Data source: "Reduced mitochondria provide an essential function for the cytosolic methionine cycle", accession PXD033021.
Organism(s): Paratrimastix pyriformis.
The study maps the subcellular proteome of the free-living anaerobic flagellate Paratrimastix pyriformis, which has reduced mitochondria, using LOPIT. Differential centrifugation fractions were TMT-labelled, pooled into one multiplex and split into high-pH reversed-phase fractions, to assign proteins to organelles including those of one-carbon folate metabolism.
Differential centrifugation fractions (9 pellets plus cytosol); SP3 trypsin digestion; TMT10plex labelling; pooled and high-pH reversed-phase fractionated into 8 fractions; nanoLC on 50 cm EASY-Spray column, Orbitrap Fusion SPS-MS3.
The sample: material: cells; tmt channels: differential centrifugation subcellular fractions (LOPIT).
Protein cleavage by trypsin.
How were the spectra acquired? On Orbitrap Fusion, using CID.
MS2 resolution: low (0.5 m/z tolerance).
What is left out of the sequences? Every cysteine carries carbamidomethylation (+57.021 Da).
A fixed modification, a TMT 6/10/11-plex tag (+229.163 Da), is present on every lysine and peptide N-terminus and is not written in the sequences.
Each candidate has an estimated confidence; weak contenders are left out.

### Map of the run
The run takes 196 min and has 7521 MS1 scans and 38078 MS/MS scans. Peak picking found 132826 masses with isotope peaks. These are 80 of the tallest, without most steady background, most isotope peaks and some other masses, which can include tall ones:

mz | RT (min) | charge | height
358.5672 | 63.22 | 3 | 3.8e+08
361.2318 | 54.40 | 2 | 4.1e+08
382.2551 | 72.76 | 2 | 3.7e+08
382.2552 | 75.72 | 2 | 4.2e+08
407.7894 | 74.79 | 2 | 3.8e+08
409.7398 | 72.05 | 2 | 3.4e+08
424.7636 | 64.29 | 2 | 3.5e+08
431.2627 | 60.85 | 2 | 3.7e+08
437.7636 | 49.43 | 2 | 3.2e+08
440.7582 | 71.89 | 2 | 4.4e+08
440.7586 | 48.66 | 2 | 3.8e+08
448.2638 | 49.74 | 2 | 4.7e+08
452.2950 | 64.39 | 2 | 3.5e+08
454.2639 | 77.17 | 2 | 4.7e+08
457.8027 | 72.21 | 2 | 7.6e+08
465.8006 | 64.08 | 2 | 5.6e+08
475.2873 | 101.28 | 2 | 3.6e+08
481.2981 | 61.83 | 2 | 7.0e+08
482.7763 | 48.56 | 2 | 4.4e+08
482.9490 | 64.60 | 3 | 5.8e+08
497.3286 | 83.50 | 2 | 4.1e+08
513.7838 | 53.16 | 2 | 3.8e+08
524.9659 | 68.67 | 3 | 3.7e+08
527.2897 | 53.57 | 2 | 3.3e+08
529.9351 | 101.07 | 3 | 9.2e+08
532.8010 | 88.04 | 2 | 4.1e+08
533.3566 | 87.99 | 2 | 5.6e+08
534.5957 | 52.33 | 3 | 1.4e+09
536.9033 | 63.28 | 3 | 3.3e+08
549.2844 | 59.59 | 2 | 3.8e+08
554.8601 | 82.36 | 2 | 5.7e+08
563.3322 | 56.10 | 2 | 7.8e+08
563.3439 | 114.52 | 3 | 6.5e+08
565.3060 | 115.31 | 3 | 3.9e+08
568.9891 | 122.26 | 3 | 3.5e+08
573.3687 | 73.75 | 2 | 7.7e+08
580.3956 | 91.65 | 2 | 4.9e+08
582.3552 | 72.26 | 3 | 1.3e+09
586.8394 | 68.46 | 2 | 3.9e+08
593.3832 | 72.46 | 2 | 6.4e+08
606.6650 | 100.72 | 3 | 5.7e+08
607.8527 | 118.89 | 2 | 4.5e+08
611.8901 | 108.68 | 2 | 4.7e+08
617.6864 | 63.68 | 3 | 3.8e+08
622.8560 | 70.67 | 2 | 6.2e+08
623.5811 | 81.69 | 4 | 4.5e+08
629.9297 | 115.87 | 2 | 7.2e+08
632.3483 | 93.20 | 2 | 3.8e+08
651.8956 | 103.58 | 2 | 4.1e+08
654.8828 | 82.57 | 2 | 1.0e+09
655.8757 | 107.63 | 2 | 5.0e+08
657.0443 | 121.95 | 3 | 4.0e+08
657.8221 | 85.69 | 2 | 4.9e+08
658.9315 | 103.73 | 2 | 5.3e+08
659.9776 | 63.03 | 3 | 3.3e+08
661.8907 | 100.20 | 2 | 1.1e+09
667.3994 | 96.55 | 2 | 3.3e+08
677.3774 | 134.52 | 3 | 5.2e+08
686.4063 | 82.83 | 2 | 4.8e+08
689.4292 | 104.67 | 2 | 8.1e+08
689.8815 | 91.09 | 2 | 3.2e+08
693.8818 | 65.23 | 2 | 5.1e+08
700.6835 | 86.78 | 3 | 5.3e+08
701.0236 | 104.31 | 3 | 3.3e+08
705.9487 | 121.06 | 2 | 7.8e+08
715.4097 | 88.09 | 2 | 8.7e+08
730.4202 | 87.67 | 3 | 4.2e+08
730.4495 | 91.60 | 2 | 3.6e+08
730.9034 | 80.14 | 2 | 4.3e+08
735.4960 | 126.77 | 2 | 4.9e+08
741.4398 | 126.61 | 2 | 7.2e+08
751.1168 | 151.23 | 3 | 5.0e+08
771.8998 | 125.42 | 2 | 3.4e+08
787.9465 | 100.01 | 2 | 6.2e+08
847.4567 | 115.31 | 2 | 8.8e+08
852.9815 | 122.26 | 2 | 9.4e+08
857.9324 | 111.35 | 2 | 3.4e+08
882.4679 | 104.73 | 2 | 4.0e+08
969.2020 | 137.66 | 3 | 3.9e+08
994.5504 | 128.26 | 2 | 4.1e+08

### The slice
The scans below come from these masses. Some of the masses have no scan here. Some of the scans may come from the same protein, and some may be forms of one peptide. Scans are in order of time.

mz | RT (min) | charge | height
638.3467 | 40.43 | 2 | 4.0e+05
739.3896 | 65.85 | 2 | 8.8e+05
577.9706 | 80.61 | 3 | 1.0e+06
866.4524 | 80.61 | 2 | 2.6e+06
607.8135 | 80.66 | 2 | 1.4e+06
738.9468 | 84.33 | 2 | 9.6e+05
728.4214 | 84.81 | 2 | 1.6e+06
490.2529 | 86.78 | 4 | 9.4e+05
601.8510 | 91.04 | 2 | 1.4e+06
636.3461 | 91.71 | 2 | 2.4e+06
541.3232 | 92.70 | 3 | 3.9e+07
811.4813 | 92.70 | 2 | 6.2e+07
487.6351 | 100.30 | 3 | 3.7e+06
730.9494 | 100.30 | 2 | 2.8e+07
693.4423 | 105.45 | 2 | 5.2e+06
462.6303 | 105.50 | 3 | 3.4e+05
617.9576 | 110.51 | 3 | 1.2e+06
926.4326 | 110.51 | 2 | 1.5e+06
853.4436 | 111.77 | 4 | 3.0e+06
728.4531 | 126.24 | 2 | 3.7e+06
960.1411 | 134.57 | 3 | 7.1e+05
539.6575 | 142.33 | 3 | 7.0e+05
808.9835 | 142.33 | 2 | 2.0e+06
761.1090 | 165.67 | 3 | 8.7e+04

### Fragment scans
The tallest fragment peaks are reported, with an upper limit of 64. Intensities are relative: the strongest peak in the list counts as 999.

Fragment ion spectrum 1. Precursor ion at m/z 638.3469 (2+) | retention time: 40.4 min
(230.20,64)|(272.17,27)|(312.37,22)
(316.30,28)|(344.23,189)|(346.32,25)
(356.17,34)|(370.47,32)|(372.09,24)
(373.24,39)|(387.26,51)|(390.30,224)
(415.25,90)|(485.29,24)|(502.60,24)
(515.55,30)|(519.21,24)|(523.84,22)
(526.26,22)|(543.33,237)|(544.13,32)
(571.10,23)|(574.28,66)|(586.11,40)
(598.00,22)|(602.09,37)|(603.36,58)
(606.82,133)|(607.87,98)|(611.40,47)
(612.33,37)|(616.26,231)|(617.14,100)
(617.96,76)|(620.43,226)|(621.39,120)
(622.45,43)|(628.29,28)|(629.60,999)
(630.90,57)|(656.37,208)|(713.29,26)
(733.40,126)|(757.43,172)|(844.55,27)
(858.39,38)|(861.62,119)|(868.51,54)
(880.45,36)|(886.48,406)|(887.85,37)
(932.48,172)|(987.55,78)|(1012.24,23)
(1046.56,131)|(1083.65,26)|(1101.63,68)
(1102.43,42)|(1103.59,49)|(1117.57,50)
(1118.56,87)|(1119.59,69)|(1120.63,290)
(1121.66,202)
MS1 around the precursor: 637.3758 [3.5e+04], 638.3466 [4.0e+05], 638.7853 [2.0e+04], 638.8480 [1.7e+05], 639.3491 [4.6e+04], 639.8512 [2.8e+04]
Proposed peptide: NAQITETNR - firm, 99%
Matched peaks: y3 +TNR (390.30), y4 +E (519.21), y5 +T (620.43), y6 +I (733.40), y7 +Q (861.62), y8 +A (932.48), b1 +N (344.23), b2 +A (415.25), b3 +Q (543.33), b4 +I (656.37), b5 +T (757.43), b6 +E (886.48), b7 +T (987.55), b8 +N (1101.63), y2-17 (272.17), y3-17 (373.24), y5-17 (603.36), b3-17 (526.26), b6-18 (868.51), b8-18 (1083.65), a1 (316.30), a2 (387.26), precursor-18^2+ (629.60), y5 iso1 (621.39)

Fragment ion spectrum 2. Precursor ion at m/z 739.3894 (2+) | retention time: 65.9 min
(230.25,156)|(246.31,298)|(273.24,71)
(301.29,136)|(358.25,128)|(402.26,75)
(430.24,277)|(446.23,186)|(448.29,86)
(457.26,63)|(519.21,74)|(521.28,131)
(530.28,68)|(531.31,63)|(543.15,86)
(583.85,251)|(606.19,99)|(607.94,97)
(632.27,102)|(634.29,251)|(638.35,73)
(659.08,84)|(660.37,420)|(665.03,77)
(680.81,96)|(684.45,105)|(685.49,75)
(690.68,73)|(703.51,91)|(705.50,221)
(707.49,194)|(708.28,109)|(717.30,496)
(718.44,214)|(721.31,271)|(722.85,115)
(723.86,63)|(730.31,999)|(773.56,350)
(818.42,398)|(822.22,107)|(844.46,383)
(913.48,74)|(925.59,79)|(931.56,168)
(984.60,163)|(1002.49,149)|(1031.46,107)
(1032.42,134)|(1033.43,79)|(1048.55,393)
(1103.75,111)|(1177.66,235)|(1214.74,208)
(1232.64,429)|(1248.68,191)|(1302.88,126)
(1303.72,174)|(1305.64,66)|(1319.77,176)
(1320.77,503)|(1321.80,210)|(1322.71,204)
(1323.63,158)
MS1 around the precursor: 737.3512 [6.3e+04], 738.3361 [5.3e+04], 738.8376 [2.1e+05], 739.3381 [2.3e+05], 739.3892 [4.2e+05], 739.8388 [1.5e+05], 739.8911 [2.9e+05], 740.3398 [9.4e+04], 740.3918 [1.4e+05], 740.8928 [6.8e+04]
Proposed peptide: AETELASATEAR - firm, 99%
Matched peaks: y2 +AR (246.31), y6 (634.29), y7 +A (705.50), y8 +L (818.42), y10 +TE (1048.55), y11 +E (1177.66), b1 +A (301.29), b2 +E (430.24), b3 +T (531.31), b4 +E (660.37), b5 +L (773.56), b6 +A (844.46), b7 +S (931.56), b8 +A (1002.49), b9 +T (1103.75), b10 +E (1232.64), b11 +A (1303.72), y3-17 (358.25), y5-17 (530.28), b7-18 (913.48), b8-18 (984.60), a1 (273.24), a2 (402.26), precursor-18^2+ (730.31)

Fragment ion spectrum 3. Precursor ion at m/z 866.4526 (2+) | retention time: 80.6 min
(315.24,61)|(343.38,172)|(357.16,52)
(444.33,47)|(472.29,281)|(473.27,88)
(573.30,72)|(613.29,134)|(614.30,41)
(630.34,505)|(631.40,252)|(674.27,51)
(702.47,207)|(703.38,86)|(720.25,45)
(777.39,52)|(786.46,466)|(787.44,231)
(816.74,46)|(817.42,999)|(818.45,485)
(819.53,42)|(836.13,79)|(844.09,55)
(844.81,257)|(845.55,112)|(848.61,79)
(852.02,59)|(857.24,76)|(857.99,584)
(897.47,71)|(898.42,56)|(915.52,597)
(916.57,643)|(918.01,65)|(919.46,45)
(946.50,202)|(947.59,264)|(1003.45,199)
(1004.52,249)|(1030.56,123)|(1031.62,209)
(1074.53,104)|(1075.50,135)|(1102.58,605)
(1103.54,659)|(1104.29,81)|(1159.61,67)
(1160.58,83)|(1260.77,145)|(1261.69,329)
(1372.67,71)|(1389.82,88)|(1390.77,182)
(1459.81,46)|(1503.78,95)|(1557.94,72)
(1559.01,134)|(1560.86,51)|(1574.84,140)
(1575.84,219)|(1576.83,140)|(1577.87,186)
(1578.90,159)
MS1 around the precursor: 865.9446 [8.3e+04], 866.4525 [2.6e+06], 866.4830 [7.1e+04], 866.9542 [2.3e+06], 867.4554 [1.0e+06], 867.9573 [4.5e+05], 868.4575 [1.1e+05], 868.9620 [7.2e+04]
Proposed peptide: LETEDEGVPSTAVR - firm, 99%
Matched peaks: y6 (630.34), y8 +GV (786.46), y9 +E (915.52), y10 +D (1030.56), y11 +E (1159.61), y12 +T (1260.77), y13 +E (1389.82), b1 +L (343.38), b2 +E (472.29), b3 +T (573.30), b4 +E (702.47), b5 +D (817.42), b6 +E (946.50), b7 +G (1003.45), b8 +V (1102.58), b13 (1557.94), y6-17 (613.29), y9-18 (897.47), y13-17 (1372.67), a1 (315.24), a2 (444.33), a4 (674.27), a8 (1074.53), b2 iso1 (473.27), y6-17 iso1 (614.30), y6 iso1 (631.40), b4 iso1 (703.38), y8 iso1 (787.44), b5 iso1 (818.45)

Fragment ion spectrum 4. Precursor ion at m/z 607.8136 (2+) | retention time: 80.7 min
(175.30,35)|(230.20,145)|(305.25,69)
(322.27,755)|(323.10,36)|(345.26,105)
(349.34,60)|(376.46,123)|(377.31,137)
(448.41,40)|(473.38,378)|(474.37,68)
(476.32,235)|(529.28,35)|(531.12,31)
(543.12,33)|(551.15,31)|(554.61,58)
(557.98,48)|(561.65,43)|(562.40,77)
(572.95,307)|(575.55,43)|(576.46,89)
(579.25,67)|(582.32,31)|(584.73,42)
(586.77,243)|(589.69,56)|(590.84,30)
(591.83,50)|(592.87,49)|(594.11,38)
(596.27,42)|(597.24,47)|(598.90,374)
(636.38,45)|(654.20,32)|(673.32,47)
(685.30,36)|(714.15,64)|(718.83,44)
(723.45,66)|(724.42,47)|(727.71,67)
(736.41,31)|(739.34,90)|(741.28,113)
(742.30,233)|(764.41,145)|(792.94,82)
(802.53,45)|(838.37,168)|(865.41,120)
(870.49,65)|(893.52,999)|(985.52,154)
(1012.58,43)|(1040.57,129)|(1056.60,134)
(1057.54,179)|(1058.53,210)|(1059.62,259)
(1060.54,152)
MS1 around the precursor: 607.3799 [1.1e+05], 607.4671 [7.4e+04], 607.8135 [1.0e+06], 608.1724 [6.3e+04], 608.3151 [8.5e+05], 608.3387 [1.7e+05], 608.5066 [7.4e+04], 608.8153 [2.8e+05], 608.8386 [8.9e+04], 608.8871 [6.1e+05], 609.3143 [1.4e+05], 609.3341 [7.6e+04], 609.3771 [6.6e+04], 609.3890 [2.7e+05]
Proposed peptide: FVQCEFR - speculative, 35%; or FVCQEFR - speculative, 5%
These differ by one swap of neighbours.
Matched peaks, assuming the first: y1 +R (175.30), y2 +F (322.27), y5 +QCE (739.34), y6 +V (838.37), b1 +F (377.31), b2 +V (476.32), b4 +QC (764.41), b5 +E (893.52), b6 +F (1040.57), y2-17 (305.25), a1 (349.34), a2 (448.41), a3 (576.46), a4 (736.41), a6 (1012.58), precursor-18^2+ (598.90)

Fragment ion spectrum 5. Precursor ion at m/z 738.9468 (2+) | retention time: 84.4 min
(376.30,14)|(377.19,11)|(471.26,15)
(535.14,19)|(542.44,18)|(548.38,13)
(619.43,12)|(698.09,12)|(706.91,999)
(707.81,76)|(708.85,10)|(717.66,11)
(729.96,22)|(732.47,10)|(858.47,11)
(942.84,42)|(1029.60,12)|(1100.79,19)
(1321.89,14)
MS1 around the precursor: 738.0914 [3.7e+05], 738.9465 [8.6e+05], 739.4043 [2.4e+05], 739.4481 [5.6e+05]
Proposed peptide: M(ox)ASPLLATAK - good, 90%
Matched peaks: y1 +K (376.30), y3 +TA (548.38), y4 +A (619.43), y7 +PLL (942.84), b6 (858.47), precursor-18^2+ (729.96)

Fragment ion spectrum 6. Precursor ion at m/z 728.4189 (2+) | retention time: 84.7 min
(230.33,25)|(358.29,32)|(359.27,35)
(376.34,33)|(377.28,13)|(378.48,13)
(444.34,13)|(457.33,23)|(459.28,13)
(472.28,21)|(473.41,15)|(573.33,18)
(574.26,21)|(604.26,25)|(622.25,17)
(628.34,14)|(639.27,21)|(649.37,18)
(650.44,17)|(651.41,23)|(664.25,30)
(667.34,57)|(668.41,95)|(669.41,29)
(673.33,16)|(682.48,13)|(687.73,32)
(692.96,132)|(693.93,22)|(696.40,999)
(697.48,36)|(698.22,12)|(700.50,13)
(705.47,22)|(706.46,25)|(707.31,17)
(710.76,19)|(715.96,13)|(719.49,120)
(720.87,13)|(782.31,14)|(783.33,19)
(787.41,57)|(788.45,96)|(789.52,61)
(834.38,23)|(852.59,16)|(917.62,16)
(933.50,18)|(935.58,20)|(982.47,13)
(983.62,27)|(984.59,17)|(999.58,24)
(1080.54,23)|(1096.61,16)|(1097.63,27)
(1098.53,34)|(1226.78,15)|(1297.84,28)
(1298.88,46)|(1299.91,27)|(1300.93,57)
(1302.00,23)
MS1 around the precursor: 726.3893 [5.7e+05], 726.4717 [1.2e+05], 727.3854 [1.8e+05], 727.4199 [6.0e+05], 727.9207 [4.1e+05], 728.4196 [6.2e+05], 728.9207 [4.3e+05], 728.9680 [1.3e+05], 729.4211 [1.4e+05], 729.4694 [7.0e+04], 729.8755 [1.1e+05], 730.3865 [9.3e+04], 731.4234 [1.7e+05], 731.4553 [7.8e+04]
Proposed peptide: QVFTEVM(ox)K - good, 90%
Matched peaks: y1 +K (376.34), y6 (999.58), y7 +V (1098.53), b2 +QV (457.33), b3 +F (604.26), b4 +T (705.47), y1-17 (359.27), precursor-18^2+ (719.49)

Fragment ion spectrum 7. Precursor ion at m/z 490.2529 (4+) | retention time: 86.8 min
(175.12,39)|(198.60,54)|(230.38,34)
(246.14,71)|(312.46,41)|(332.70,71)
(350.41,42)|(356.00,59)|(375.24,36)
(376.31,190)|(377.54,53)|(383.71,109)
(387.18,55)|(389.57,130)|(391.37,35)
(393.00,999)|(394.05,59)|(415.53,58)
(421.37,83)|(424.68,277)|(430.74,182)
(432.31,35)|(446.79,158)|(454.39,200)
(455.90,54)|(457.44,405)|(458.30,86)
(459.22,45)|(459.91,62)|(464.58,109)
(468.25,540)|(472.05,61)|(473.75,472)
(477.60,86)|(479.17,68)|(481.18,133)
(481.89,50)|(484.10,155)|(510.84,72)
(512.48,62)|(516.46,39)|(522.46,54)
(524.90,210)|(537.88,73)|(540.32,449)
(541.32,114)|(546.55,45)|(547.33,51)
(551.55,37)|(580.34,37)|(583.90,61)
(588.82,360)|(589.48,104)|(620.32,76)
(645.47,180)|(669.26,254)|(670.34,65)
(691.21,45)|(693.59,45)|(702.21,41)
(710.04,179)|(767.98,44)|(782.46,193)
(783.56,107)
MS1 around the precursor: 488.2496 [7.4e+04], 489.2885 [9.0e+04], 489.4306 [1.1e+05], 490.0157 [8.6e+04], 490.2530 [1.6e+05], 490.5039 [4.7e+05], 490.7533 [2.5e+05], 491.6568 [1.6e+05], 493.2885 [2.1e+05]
Proposed peptide: GHMENHLQIEFFAR - firm, 99%
Matched peaks: y1 +R (175.12), y2 +A (246.14), y4 +FF (540.32), y5 +E (669.26), y6 +I (782.46), y7^2+ +Q (455.90), y12^2+ (767.98), b6^2+ (468.25), b7^2+ +L (524.90), b8^2+ +Q (588.82), b9^2+ +I (645.47), b9^3+ (430.74), b10^2+ +E (710.04), b10^3+ (473.75), y3-17 (376.31), y7-18^2+ (446.79), y3 or b8^3+ (393.00), y4 iso1 (541.32), y5 iso1 (670.34)

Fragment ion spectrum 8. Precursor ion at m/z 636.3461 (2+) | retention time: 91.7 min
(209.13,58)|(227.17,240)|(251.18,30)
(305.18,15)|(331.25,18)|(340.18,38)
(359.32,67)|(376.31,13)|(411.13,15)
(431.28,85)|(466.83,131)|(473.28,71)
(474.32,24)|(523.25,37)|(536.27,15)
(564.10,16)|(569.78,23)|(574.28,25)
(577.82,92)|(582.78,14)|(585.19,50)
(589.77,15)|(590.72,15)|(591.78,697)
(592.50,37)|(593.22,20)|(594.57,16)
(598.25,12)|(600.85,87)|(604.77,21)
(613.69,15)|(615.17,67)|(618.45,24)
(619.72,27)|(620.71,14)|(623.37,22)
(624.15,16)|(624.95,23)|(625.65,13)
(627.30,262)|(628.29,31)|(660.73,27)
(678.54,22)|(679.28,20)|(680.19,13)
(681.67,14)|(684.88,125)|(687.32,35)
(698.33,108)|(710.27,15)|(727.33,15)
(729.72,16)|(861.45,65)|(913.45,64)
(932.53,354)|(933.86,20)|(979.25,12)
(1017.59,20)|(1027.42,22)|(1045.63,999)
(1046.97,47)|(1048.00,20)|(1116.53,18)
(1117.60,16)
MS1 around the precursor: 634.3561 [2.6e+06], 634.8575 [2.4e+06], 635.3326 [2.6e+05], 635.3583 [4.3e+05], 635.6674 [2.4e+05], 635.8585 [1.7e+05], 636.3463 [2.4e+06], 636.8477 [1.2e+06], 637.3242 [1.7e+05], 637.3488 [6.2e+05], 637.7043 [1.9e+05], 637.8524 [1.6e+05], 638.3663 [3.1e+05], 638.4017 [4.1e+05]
Proposed peptide: EPEIYAIHA - firm, 99%
Matched peaks: y2 +HA (227.17), y3 +I (340.18), y5 +YA (574.28), y6 +I (687.32), y8 +PE (913.45), b1 +E (359.32), b3 +PE (585.19), b4 +I (698.33), b5 +Y (861.45), b6 +A (932.53), b7 +I (1045.63), b8^2+ +H (591.78), y2-18 (209.13), b7-18 (1027.42), precursor-18^2+ (627.30)

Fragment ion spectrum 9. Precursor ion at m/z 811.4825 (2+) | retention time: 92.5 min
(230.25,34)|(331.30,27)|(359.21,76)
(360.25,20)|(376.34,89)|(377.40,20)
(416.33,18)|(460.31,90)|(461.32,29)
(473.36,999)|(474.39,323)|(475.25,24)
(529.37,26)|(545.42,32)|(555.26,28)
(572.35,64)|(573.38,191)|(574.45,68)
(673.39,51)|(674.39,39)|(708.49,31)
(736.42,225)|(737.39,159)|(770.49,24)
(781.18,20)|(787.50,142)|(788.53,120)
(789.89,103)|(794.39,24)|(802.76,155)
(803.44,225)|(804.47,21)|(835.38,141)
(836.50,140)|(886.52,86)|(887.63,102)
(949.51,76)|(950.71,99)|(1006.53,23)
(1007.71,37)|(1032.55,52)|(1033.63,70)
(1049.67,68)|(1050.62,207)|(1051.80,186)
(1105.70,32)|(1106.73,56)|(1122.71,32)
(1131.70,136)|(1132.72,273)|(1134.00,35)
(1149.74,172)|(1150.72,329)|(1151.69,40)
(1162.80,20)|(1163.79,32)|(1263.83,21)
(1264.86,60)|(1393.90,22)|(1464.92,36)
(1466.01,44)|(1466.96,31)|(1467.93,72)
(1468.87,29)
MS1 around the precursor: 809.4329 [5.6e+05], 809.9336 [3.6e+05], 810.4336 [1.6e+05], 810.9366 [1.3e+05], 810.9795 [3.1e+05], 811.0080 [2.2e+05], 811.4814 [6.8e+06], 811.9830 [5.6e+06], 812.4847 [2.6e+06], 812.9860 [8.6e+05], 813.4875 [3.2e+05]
Proposed peptide: ETLYVNTVPK - firm, 99%
Matched peaks: y1 +K (376.34), y2 +P (473.36), y3 +V (572.35), y4 +T (673.39), y5 +N (787.50), y6 +V (886.52), y7 +Y (1049.67), y8 +L (1162.80), y9 +T (1263.83), b1 +E (359.21), b2 +T (460.31), b3 +L (573.38), b4 +Y (736.42), b5 +V (835.38), b6 +N (949.51), b7 +T (1050.62), b8 +V (1149.74), y5-17 (770.49), b3-18 (555.26), b7-17 (1033.63), b8-18 (1131.70), b8-17 (1132.72), a1 (331.30), a3 (545.42), a4 (708.49), precursor-18^2+ (802.76), precursor-17^2+ (803.44), b1 iso1 (360.25), y1 iso1 (377.40), b2 iso1 (461.32), y2 iso1 (474.39), b3 iso1 (574.45)

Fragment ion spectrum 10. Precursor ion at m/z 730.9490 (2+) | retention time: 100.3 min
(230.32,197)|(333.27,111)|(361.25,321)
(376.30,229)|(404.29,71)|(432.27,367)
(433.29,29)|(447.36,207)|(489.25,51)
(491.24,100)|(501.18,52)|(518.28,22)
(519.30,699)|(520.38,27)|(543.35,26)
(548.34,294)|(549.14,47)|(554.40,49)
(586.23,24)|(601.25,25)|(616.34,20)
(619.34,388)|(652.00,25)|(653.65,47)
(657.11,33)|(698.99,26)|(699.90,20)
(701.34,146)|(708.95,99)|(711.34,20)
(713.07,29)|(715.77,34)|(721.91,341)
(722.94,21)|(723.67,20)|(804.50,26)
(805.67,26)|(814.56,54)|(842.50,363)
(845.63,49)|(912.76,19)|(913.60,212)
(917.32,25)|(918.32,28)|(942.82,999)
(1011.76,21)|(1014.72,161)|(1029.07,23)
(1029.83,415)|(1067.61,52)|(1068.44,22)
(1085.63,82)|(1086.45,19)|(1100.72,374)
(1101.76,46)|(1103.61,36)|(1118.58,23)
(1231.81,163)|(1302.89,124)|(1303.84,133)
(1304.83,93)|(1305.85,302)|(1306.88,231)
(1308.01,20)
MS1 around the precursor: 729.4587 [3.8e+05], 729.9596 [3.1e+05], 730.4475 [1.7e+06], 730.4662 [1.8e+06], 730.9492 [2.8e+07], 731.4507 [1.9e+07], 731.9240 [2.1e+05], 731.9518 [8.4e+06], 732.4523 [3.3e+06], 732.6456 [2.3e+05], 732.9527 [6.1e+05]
Relative to scan 5, this peptide measures about 16.00 Da lighter. Shared peaks include scan 5's y1, y3, y4 and y7. Shifted by that mass: scan 5's b6 to 842.50.
Proposed peptide: MASPLLATAK - firm, 99%
Matched peaks: y1 +K (376.30), y2 +A (447.36), y3 +T (548.34), y4 +A (619.34), y6 +LL (845.63), y7 +P (942.82), y8 +S (1029.83), y9 +A (1100.72), b1 +M (361.25), b2 +A (432.27), b3 +S (519.30), b4 +P (616.34), b6 +LL (842.50), b7 +A (913.60), b8 +T (1014.72), b9 +A (1085.63), y8-18 (1011.76), b3-18 (501.18), b5-18 (711.34), b9-18 (1067.61), a1 (333.27), a2 (404.29), a3 (491.24), a6 (814.56), precursor-18^2+ (721.91), b2 iso1 (433.29), b3 iso1 (520.38), b9-18 iso1 (1068.44), b9 iso1 (1086.45), y9 iso1 (1101.76)

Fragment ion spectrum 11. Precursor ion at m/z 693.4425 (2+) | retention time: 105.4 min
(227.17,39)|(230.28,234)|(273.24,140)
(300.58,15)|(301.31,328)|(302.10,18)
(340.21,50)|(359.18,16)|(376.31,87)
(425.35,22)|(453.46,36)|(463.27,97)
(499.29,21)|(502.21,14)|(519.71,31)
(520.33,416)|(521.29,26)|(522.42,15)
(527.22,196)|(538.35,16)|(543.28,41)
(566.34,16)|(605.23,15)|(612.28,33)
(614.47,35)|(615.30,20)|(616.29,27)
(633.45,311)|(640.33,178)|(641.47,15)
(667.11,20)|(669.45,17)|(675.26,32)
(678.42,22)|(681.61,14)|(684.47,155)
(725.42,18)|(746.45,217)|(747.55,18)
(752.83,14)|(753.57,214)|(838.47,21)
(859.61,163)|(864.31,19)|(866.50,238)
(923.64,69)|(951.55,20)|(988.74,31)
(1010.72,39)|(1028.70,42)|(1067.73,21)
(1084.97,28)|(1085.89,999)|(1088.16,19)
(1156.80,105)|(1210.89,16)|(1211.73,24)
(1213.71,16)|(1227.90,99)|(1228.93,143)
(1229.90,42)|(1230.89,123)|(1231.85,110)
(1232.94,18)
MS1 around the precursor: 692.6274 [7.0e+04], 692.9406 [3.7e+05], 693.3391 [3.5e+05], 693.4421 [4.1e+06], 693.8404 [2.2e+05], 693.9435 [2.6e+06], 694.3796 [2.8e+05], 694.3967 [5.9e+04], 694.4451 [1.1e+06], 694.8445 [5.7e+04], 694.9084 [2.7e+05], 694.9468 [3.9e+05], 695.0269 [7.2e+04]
Proposed peptide: APEILLGSK - firm, 99%
Matched peaks: y1 +K (376.31), y2 +S (463.27), y3 +G (520.33), y4 +L (633.45), y5 +L (746.45), y6 +I (859.61), y7 +E (988.74), y8 +P (1085.89), y8^2+ (543.28), b1 +A (301.31), b3 +PE (527.22), b4 +I (640.33), b5 +L (753.57), b6 +L (866.50), b7 +G (923.64), b8 +S (1010.72), y4-17 (616.29), y8-18 (1067.73), a1 (273.24), a3 (499.29), precursor-18^2+ (684.47), y3 iso1 (521.29), b4 iso1 (641.47), y5 iso1 (747.55)

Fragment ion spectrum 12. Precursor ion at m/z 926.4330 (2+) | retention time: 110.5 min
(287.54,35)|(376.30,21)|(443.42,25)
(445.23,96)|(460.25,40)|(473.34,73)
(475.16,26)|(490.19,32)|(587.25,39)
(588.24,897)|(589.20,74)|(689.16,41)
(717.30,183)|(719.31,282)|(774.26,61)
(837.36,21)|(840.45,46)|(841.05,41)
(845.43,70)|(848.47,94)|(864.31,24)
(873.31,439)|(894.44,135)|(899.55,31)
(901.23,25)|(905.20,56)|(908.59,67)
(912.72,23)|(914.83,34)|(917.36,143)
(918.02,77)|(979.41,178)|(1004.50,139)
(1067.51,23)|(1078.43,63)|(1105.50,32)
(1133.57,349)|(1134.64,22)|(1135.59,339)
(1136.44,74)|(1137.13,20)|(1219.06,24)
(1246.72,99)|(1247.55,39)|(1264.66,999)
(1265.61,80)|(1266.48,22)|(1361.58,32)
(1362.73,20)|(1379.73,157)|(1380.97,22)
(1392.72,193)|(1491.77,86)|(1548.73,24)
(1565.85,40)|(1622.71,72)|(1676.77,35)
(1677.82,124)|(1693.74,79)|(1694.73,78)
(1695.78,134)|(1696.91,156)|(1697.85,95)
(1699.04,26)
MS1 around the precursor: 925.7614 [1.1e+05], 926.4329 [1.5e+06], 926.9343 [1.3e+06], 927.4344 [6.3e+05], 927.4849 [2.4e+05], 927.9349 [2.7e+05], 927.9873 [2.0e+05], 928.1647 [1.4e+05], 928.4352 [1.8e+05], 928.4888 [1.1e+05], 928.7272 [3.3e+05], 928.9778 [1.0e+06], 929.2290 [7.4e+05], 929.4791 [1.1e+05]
Proposed peptide: GWDEGVMEMQVGER - firm, 99%
Matched peaks: y4 (460.25), y6 +MQ (719.31), y7 +E (848.47), y8 +M (979.41), y8^2+ (490.19), y9 +V (1078.43), y10 +G (1135.59), y11 +E (1264.66), y12 +D (1379.73), y13 +W (1565.85), b2 +GW (473.34), b4 +DE (717.30), b6 +GV (873.31), b7 +M (1004.50), b8 +E (1133.57), b10 +MQ (1392.72), b11 +V (1491.77), b13 +GE (1677.82), y12-18 (1361.58), a2 (445.23), a6 (845.43), a8 (1105.50), y5 or b3 (588.24), b9-18 or y11-18 (1246.72), precursor-18^2+ (917.36), b8 iso1 (1134.64), y10 iso1 (1136.44), y11 iso1 (1265.61), y12-18 iso1 (1362.73)

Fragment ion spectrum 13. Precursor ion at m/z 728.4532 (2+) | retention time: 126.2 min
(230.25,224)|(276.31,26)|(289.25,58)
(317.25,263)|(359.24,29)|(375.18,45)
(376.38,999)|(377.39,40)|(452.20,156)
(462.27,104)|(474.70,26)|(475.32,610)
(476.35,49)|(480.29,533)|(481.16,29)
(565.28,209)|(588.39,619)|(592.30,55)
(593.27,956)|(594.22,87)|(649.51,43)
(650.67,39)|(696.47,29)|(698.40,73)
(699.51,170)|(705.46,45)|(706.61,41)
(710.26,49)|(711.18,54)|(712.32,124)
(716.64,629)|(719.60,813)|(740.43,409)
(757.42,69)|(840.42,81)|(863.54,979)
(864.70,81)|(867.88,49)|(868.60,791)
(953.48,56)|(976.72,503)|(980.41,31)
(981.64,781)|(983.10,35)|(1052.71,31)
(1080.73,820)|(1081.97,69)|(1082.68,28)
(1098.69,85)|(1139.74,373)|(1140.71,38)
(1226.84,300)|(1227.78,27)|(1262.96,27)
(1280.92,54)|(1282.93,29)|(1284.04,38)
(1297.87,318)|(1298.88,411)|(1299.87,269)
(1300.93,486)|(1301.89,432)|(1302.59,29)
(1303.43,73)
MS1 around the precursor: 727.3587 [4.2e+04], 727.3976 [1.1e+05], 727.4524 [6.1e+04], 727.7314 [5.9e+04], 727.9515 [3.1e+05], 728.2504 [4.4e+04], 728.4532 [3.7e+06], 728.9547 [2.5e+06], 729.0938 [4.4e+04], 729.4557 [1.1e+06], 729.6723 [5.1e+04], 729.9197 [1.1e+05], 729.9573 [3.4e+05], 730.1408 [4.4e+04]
Proposed peptide: SYLFQLVK - firm, 99%
Matched peaks: y1 +K (376.38), y2 +V (475.32), y3 +L (588.39), y4 +Q (716.64), y5 +F (863.54), y6 +L (976.72), y7 +Y (1139.74), b1 +S (317.25), b2 +Y (480.29), b3 +L (593.27), b4 +F (740.43), b5 +Q (868.60), b6 +L (981.64), b7 +V (1080.73), y4-17 (699.51), b2-18 (462.27), a1 (289.25), a2 (452.20), a3 (565.28), a4 (712.32), a5 (840.42), a7 (1052.71), precursor-18^2+ (719.60), y1 iso1 (377.39), y2 iso1 (476.35), b2 iso1 (481.16), b3 iso1 (594.22), y5 iso1 (864.70), y7 iso1 (1140.71)

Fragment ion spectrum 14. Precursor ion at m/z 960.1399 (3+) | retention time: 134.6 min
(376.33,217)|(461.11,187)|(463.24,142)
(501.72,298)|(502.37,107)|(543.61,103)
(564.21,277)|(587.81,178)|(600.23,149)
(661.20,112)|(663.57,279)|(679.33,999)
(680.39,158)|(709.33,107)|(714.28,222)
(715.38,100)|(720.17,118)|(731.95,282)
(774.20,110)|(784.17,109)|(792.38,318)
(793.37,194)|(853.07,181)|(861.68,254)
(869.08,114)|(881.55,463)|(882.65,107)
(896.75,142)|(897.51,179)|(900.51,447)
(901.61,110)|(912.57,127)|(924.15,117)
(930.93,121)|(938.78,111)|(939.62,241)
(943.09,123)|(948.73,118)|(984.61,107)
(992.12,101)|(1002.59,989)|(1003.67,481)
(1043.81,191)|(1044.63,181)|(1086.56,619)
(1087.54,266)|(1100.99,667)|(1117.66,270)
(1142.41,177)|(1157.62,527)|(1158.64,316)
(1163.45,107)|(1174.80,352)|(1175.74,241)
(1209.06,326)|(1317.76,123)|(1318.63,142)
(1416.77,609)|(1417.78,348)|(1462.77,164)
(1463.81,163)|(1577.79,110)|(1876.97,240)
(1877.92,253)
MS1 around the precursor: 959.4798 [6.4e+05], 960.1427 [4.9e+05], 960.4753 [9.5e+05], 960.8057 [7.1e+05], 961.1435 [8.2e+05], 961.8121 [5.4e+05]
Proposed peptide: NQQNWWACVCQGDPLIDTSK - firm, 99%
Matched peaks: y1 +K (376.33), y2 +S (463.24), y3 +T (564.21), y4 +D (679.33), y5 +I (792.38), y7 +PL (1002.59), y8 +D (1117.66), y9 +G (1174.80), y9^2+ (587.81), y11 +CQ (1462.77), y11^2+ (731.95), y13^2+ +CV (861.68), b3 +NQQ (600.23), b4 +N (714.28), b5 +W (900.51), b6 +W (1086.56), b7 +A (1157.62), b8 +C (1317.76), b9 +V (1416.77), b12^2+ +CQG (881.55), b13 +D (1876.97), b13^2+ (938.78), b15^2+ +PL (1043.81), b16^2+ +I (1100.99), y7-18 (984.61), y4 iso1 (680.39), b4 iso1 (715.38), y5 iso1 (793.37), b5 iso1 (901.61), y7 iso1 (1003.67), b6 iso1 (1087.54), b7 iso1 (1158.64), y9 iso1 (1175.74), b9 iso1 (1417.78), y11 iso1 (1463.81), b13 iso1 (1877.92)

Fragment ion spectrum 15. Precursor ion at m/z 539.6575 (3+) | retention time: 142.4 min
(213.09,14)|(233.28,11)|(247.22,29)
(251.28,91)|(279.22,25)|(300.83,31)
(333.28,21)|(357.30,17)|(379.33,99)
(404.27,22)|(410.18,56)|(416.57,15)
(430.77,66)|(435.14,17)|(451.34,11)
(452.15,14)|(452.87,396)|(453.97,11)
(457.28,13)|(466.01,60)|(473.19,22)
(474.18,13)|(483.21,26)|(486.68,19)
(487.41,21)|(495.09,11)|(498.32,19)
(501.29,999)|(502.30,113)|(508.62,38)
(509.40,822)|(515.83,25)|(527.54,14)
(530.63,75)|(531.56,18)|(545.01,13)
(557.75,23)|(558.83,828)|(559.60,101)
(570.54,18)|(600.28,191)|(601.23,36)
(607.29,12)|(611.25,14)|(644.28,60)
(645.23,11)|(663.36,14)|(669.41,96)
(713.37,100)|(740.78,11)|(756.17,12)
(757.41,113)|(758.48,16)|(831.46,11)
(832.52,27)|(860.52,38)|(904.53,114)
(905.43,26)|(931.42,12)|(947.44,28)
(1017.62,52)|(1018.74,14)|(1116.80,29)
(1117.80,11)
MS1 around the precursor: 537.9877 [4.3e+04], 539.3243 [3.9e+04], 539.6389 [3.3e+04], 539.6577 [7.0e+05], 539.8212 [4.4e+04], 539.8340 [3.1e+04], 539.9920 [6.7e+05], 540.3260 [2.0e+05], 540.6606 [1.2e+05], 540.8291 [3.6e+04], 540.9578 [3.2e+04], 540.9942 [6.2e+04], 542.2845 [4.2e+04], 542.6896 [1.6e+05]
Proposed peptide: DVTVLFLVPAGTR - firm, 99%
Matched peaks: y3 +GTR (333.28), y4 +A (404.27), y5 +P (501.29), y5^2+ (251.28), y6 +V (600.28), y6^2+ (300.83), y7 +L (713.37), y8 +F (860.52), y8^2+ (430.77), y9^2+ +L (487.41), b4 (644.28), b5 +L (757.41), b5^2+ (379.33), b6 +F (904.53), b6^2+ (452.87), b7 +L (1017.62), b7^2+ (509.40), b8 +V (1116.80), b8^2+ (558.83), y5-18 (483.21), y5 iso1 (502.30), y6 iso1 (601.23), b4 iso1 (645.23), b5 iso1 (758.48), b6 iso1 (905.43), b7 iso1 (1018.74), b8 iso1 (1117.80)

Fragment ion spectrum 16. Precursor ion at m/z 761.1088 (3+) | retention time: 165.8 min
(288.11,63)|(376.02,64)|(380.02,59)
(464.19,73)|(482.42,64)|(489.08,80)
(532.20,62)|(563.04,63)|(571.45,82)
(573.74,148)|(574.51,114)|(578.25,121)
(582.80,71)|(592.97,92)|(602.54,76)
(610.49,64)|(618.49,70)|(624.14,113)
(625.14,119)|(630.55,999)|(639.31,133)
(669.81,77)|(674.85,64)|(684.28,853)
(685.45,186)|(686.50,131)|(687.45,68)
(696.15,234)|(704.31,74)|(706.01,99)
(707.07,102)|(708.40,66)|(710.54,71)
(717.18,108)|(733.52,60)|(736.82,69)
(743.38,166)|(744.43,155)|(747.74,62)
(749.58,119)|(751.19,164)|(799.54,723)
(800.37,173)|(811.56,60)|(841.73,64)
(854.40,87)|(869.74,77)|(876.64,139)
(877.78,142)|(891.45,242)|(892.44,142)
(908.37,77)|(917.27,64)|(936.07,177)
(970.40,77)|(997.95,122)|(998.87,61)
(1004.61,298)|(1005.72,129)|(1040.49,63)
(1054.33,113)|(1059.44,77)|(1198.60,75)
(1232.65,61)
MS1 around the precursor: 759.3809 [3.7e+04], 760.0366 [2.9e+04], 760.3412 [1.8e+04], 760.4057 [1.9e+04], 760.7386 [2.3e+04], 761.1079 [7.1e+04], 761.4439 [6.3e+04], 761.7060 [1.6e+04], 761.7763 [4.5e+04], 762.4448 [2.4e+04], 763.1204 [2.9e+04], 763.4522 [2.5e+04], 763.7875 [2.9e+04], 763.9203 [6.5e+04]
Proposed peptide: GAGGVIPPNATLIFDVELLR - good, 90%
Matched peaks: y2 +LR (288.11), y7 (891.45), y8 +I (1004.61), y13^2+ (751.19), y14^2+ +P (799.54), b5 (571.45), b6 +I (684.28), b10^2+ (532.20), b11^2+ +T (582.80), b12^2+ +L (639.31), b13^2+ +I (696.15), b16^2+ +FDV (876.64), b19^2+ +ELL (1054.33), b11-18^2+ (573.74), b12-18^2+ (630.55), y19^2+ or b18^2+ (997.95), b6 iso1 (685.45), y7 iso1 (892.44), y8 iso1 (1005.72)

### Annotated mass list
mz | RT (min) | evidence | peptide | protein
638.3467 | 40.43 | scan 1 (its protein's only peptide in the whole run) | NAQITETNR | Cwf19l2 protein (A0ABQ8UF21) (rests on one peptide)
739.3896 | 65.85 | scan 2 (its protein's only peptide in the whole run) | AETELASATEAR | Kinesin motor domain-containing protein (A0ABQ8UHS4) (rests on one peptide)
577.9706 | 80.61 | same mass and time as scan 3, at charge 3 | LETEDEGVPSTAVR | cyclin-dependent kinase (A0ABQ8UK80)
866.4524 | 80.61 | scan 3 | LETEDEGVPSTAVR | cyclin-dependent kinase (A0ABQ8UK80)
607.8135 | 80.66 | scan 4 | FVQCEFR (only a guess) | CS domain-containing protein (A0ABQ8UF96), if the peptide is right
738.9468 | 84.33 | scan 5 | M(ox)ASPLLATAK | Aminoacyl-histidine dipeptidase (A0ABQ8UIW2)
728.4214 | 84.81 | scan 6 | QVFTEVM(ox)K | Aminoacyl-histidine dipeptidase (A0ABQ8UIW2)
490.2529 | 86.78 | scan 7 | GHMENHLQIEFFAR | Aminoacyl-histidine dipeptidase (A0ABQ8UIW2)
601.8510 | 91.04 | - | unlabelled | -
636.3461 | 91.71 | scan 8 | EPEIYAIHA | Aminoacyl-histidine dipeptidase (A0ABQ8UIW2)
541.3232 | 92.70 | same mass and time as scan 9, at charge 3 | ETLYVNTVPK | Aminoacyl-histidine dipeptidase (A0ABQ8UIW2)
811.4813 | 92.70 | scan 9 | ETLYVNTVPK | Aminoacyl-histidine dipeptidase (A0ABQ8UIW2)
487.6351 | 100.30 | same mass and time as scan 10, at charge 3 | MASPLLATAK | Aminoacyl-histidine dipeptidase (A0ABQ8UIW2)
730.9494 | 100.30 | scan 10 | MASPLLATAK | Aminoacyl-histidine dipeptidase (A0ABQ8UIW2)
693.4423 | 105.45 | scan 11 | APEILLGSK | cyclin-dependent kinase (A0ABQ8UK80)
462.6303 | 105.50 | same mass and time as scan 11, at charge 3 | APEILLGSK | cyclin-dependent kinase (A0ABQ8UK80)
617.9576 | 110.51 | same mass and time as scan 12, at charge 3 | GWDEGVMEMQVGER | peptidylprolyl isomerase (A0ABQ8UB83)
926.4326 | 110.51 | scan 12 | GWDEGVMEMQVGER | peptidylprolyl isomerase (A0ABQ8UB83)
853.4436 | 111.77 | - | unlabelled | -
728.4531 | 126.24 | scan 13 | SYLFQLVK | cyclin-dependent kinase (A0ABQ8UK80)
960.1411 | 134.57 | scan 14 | NQQNWWACVCQGDPLIDTSK | CS domain-containing protein (A0ABQ8UF96)
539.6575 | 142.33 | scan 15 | DVTVLFLVPAGTR | CS domain-containing protein (A0ABQ8UF96)
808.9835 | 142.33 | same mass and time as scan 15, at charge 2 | DVTVLFLVPAGTR | CS domain-containing protein (A0ABQ8UF96)
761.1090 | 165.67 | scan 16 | GAGGVIPPNATLIFDVELLR | peptidylprolyl isomerase (A0ABQ8UB83)

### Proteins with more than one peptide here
- Scans 3, 11 and 13: 3 peptides of cyclin-dependent kinase (PAPYR_4366, A0ABQ8UK80). These scans cover residues 48-61, 117-124 and 181-189 of its 303 residues.
- Scans 5, 6, 7, 8, 9 and 10: 5 peptides of Aminoacyl-histidine dipeptidase (PAPYR_4967, A0ABQ8UIW2). These scans cover residues 365-378, 417-434, 436-444 and 475-484 of its 497 residues.
- Scans 12 and 16: 2 peptides of peptidylprolyl isomerase (PAPYR_9956, A0ABQ8UB83). These scans cover residues 58-71 and 86-105 of its 107 residues.
- Scans 14 and 15: 2 peptides of CS domain-containing protein (PAPYR_6493, A0ABQ8UF96). These scans cover residues 43-55 and 113-132 of its 176 residues. Scan 4 may belong here too.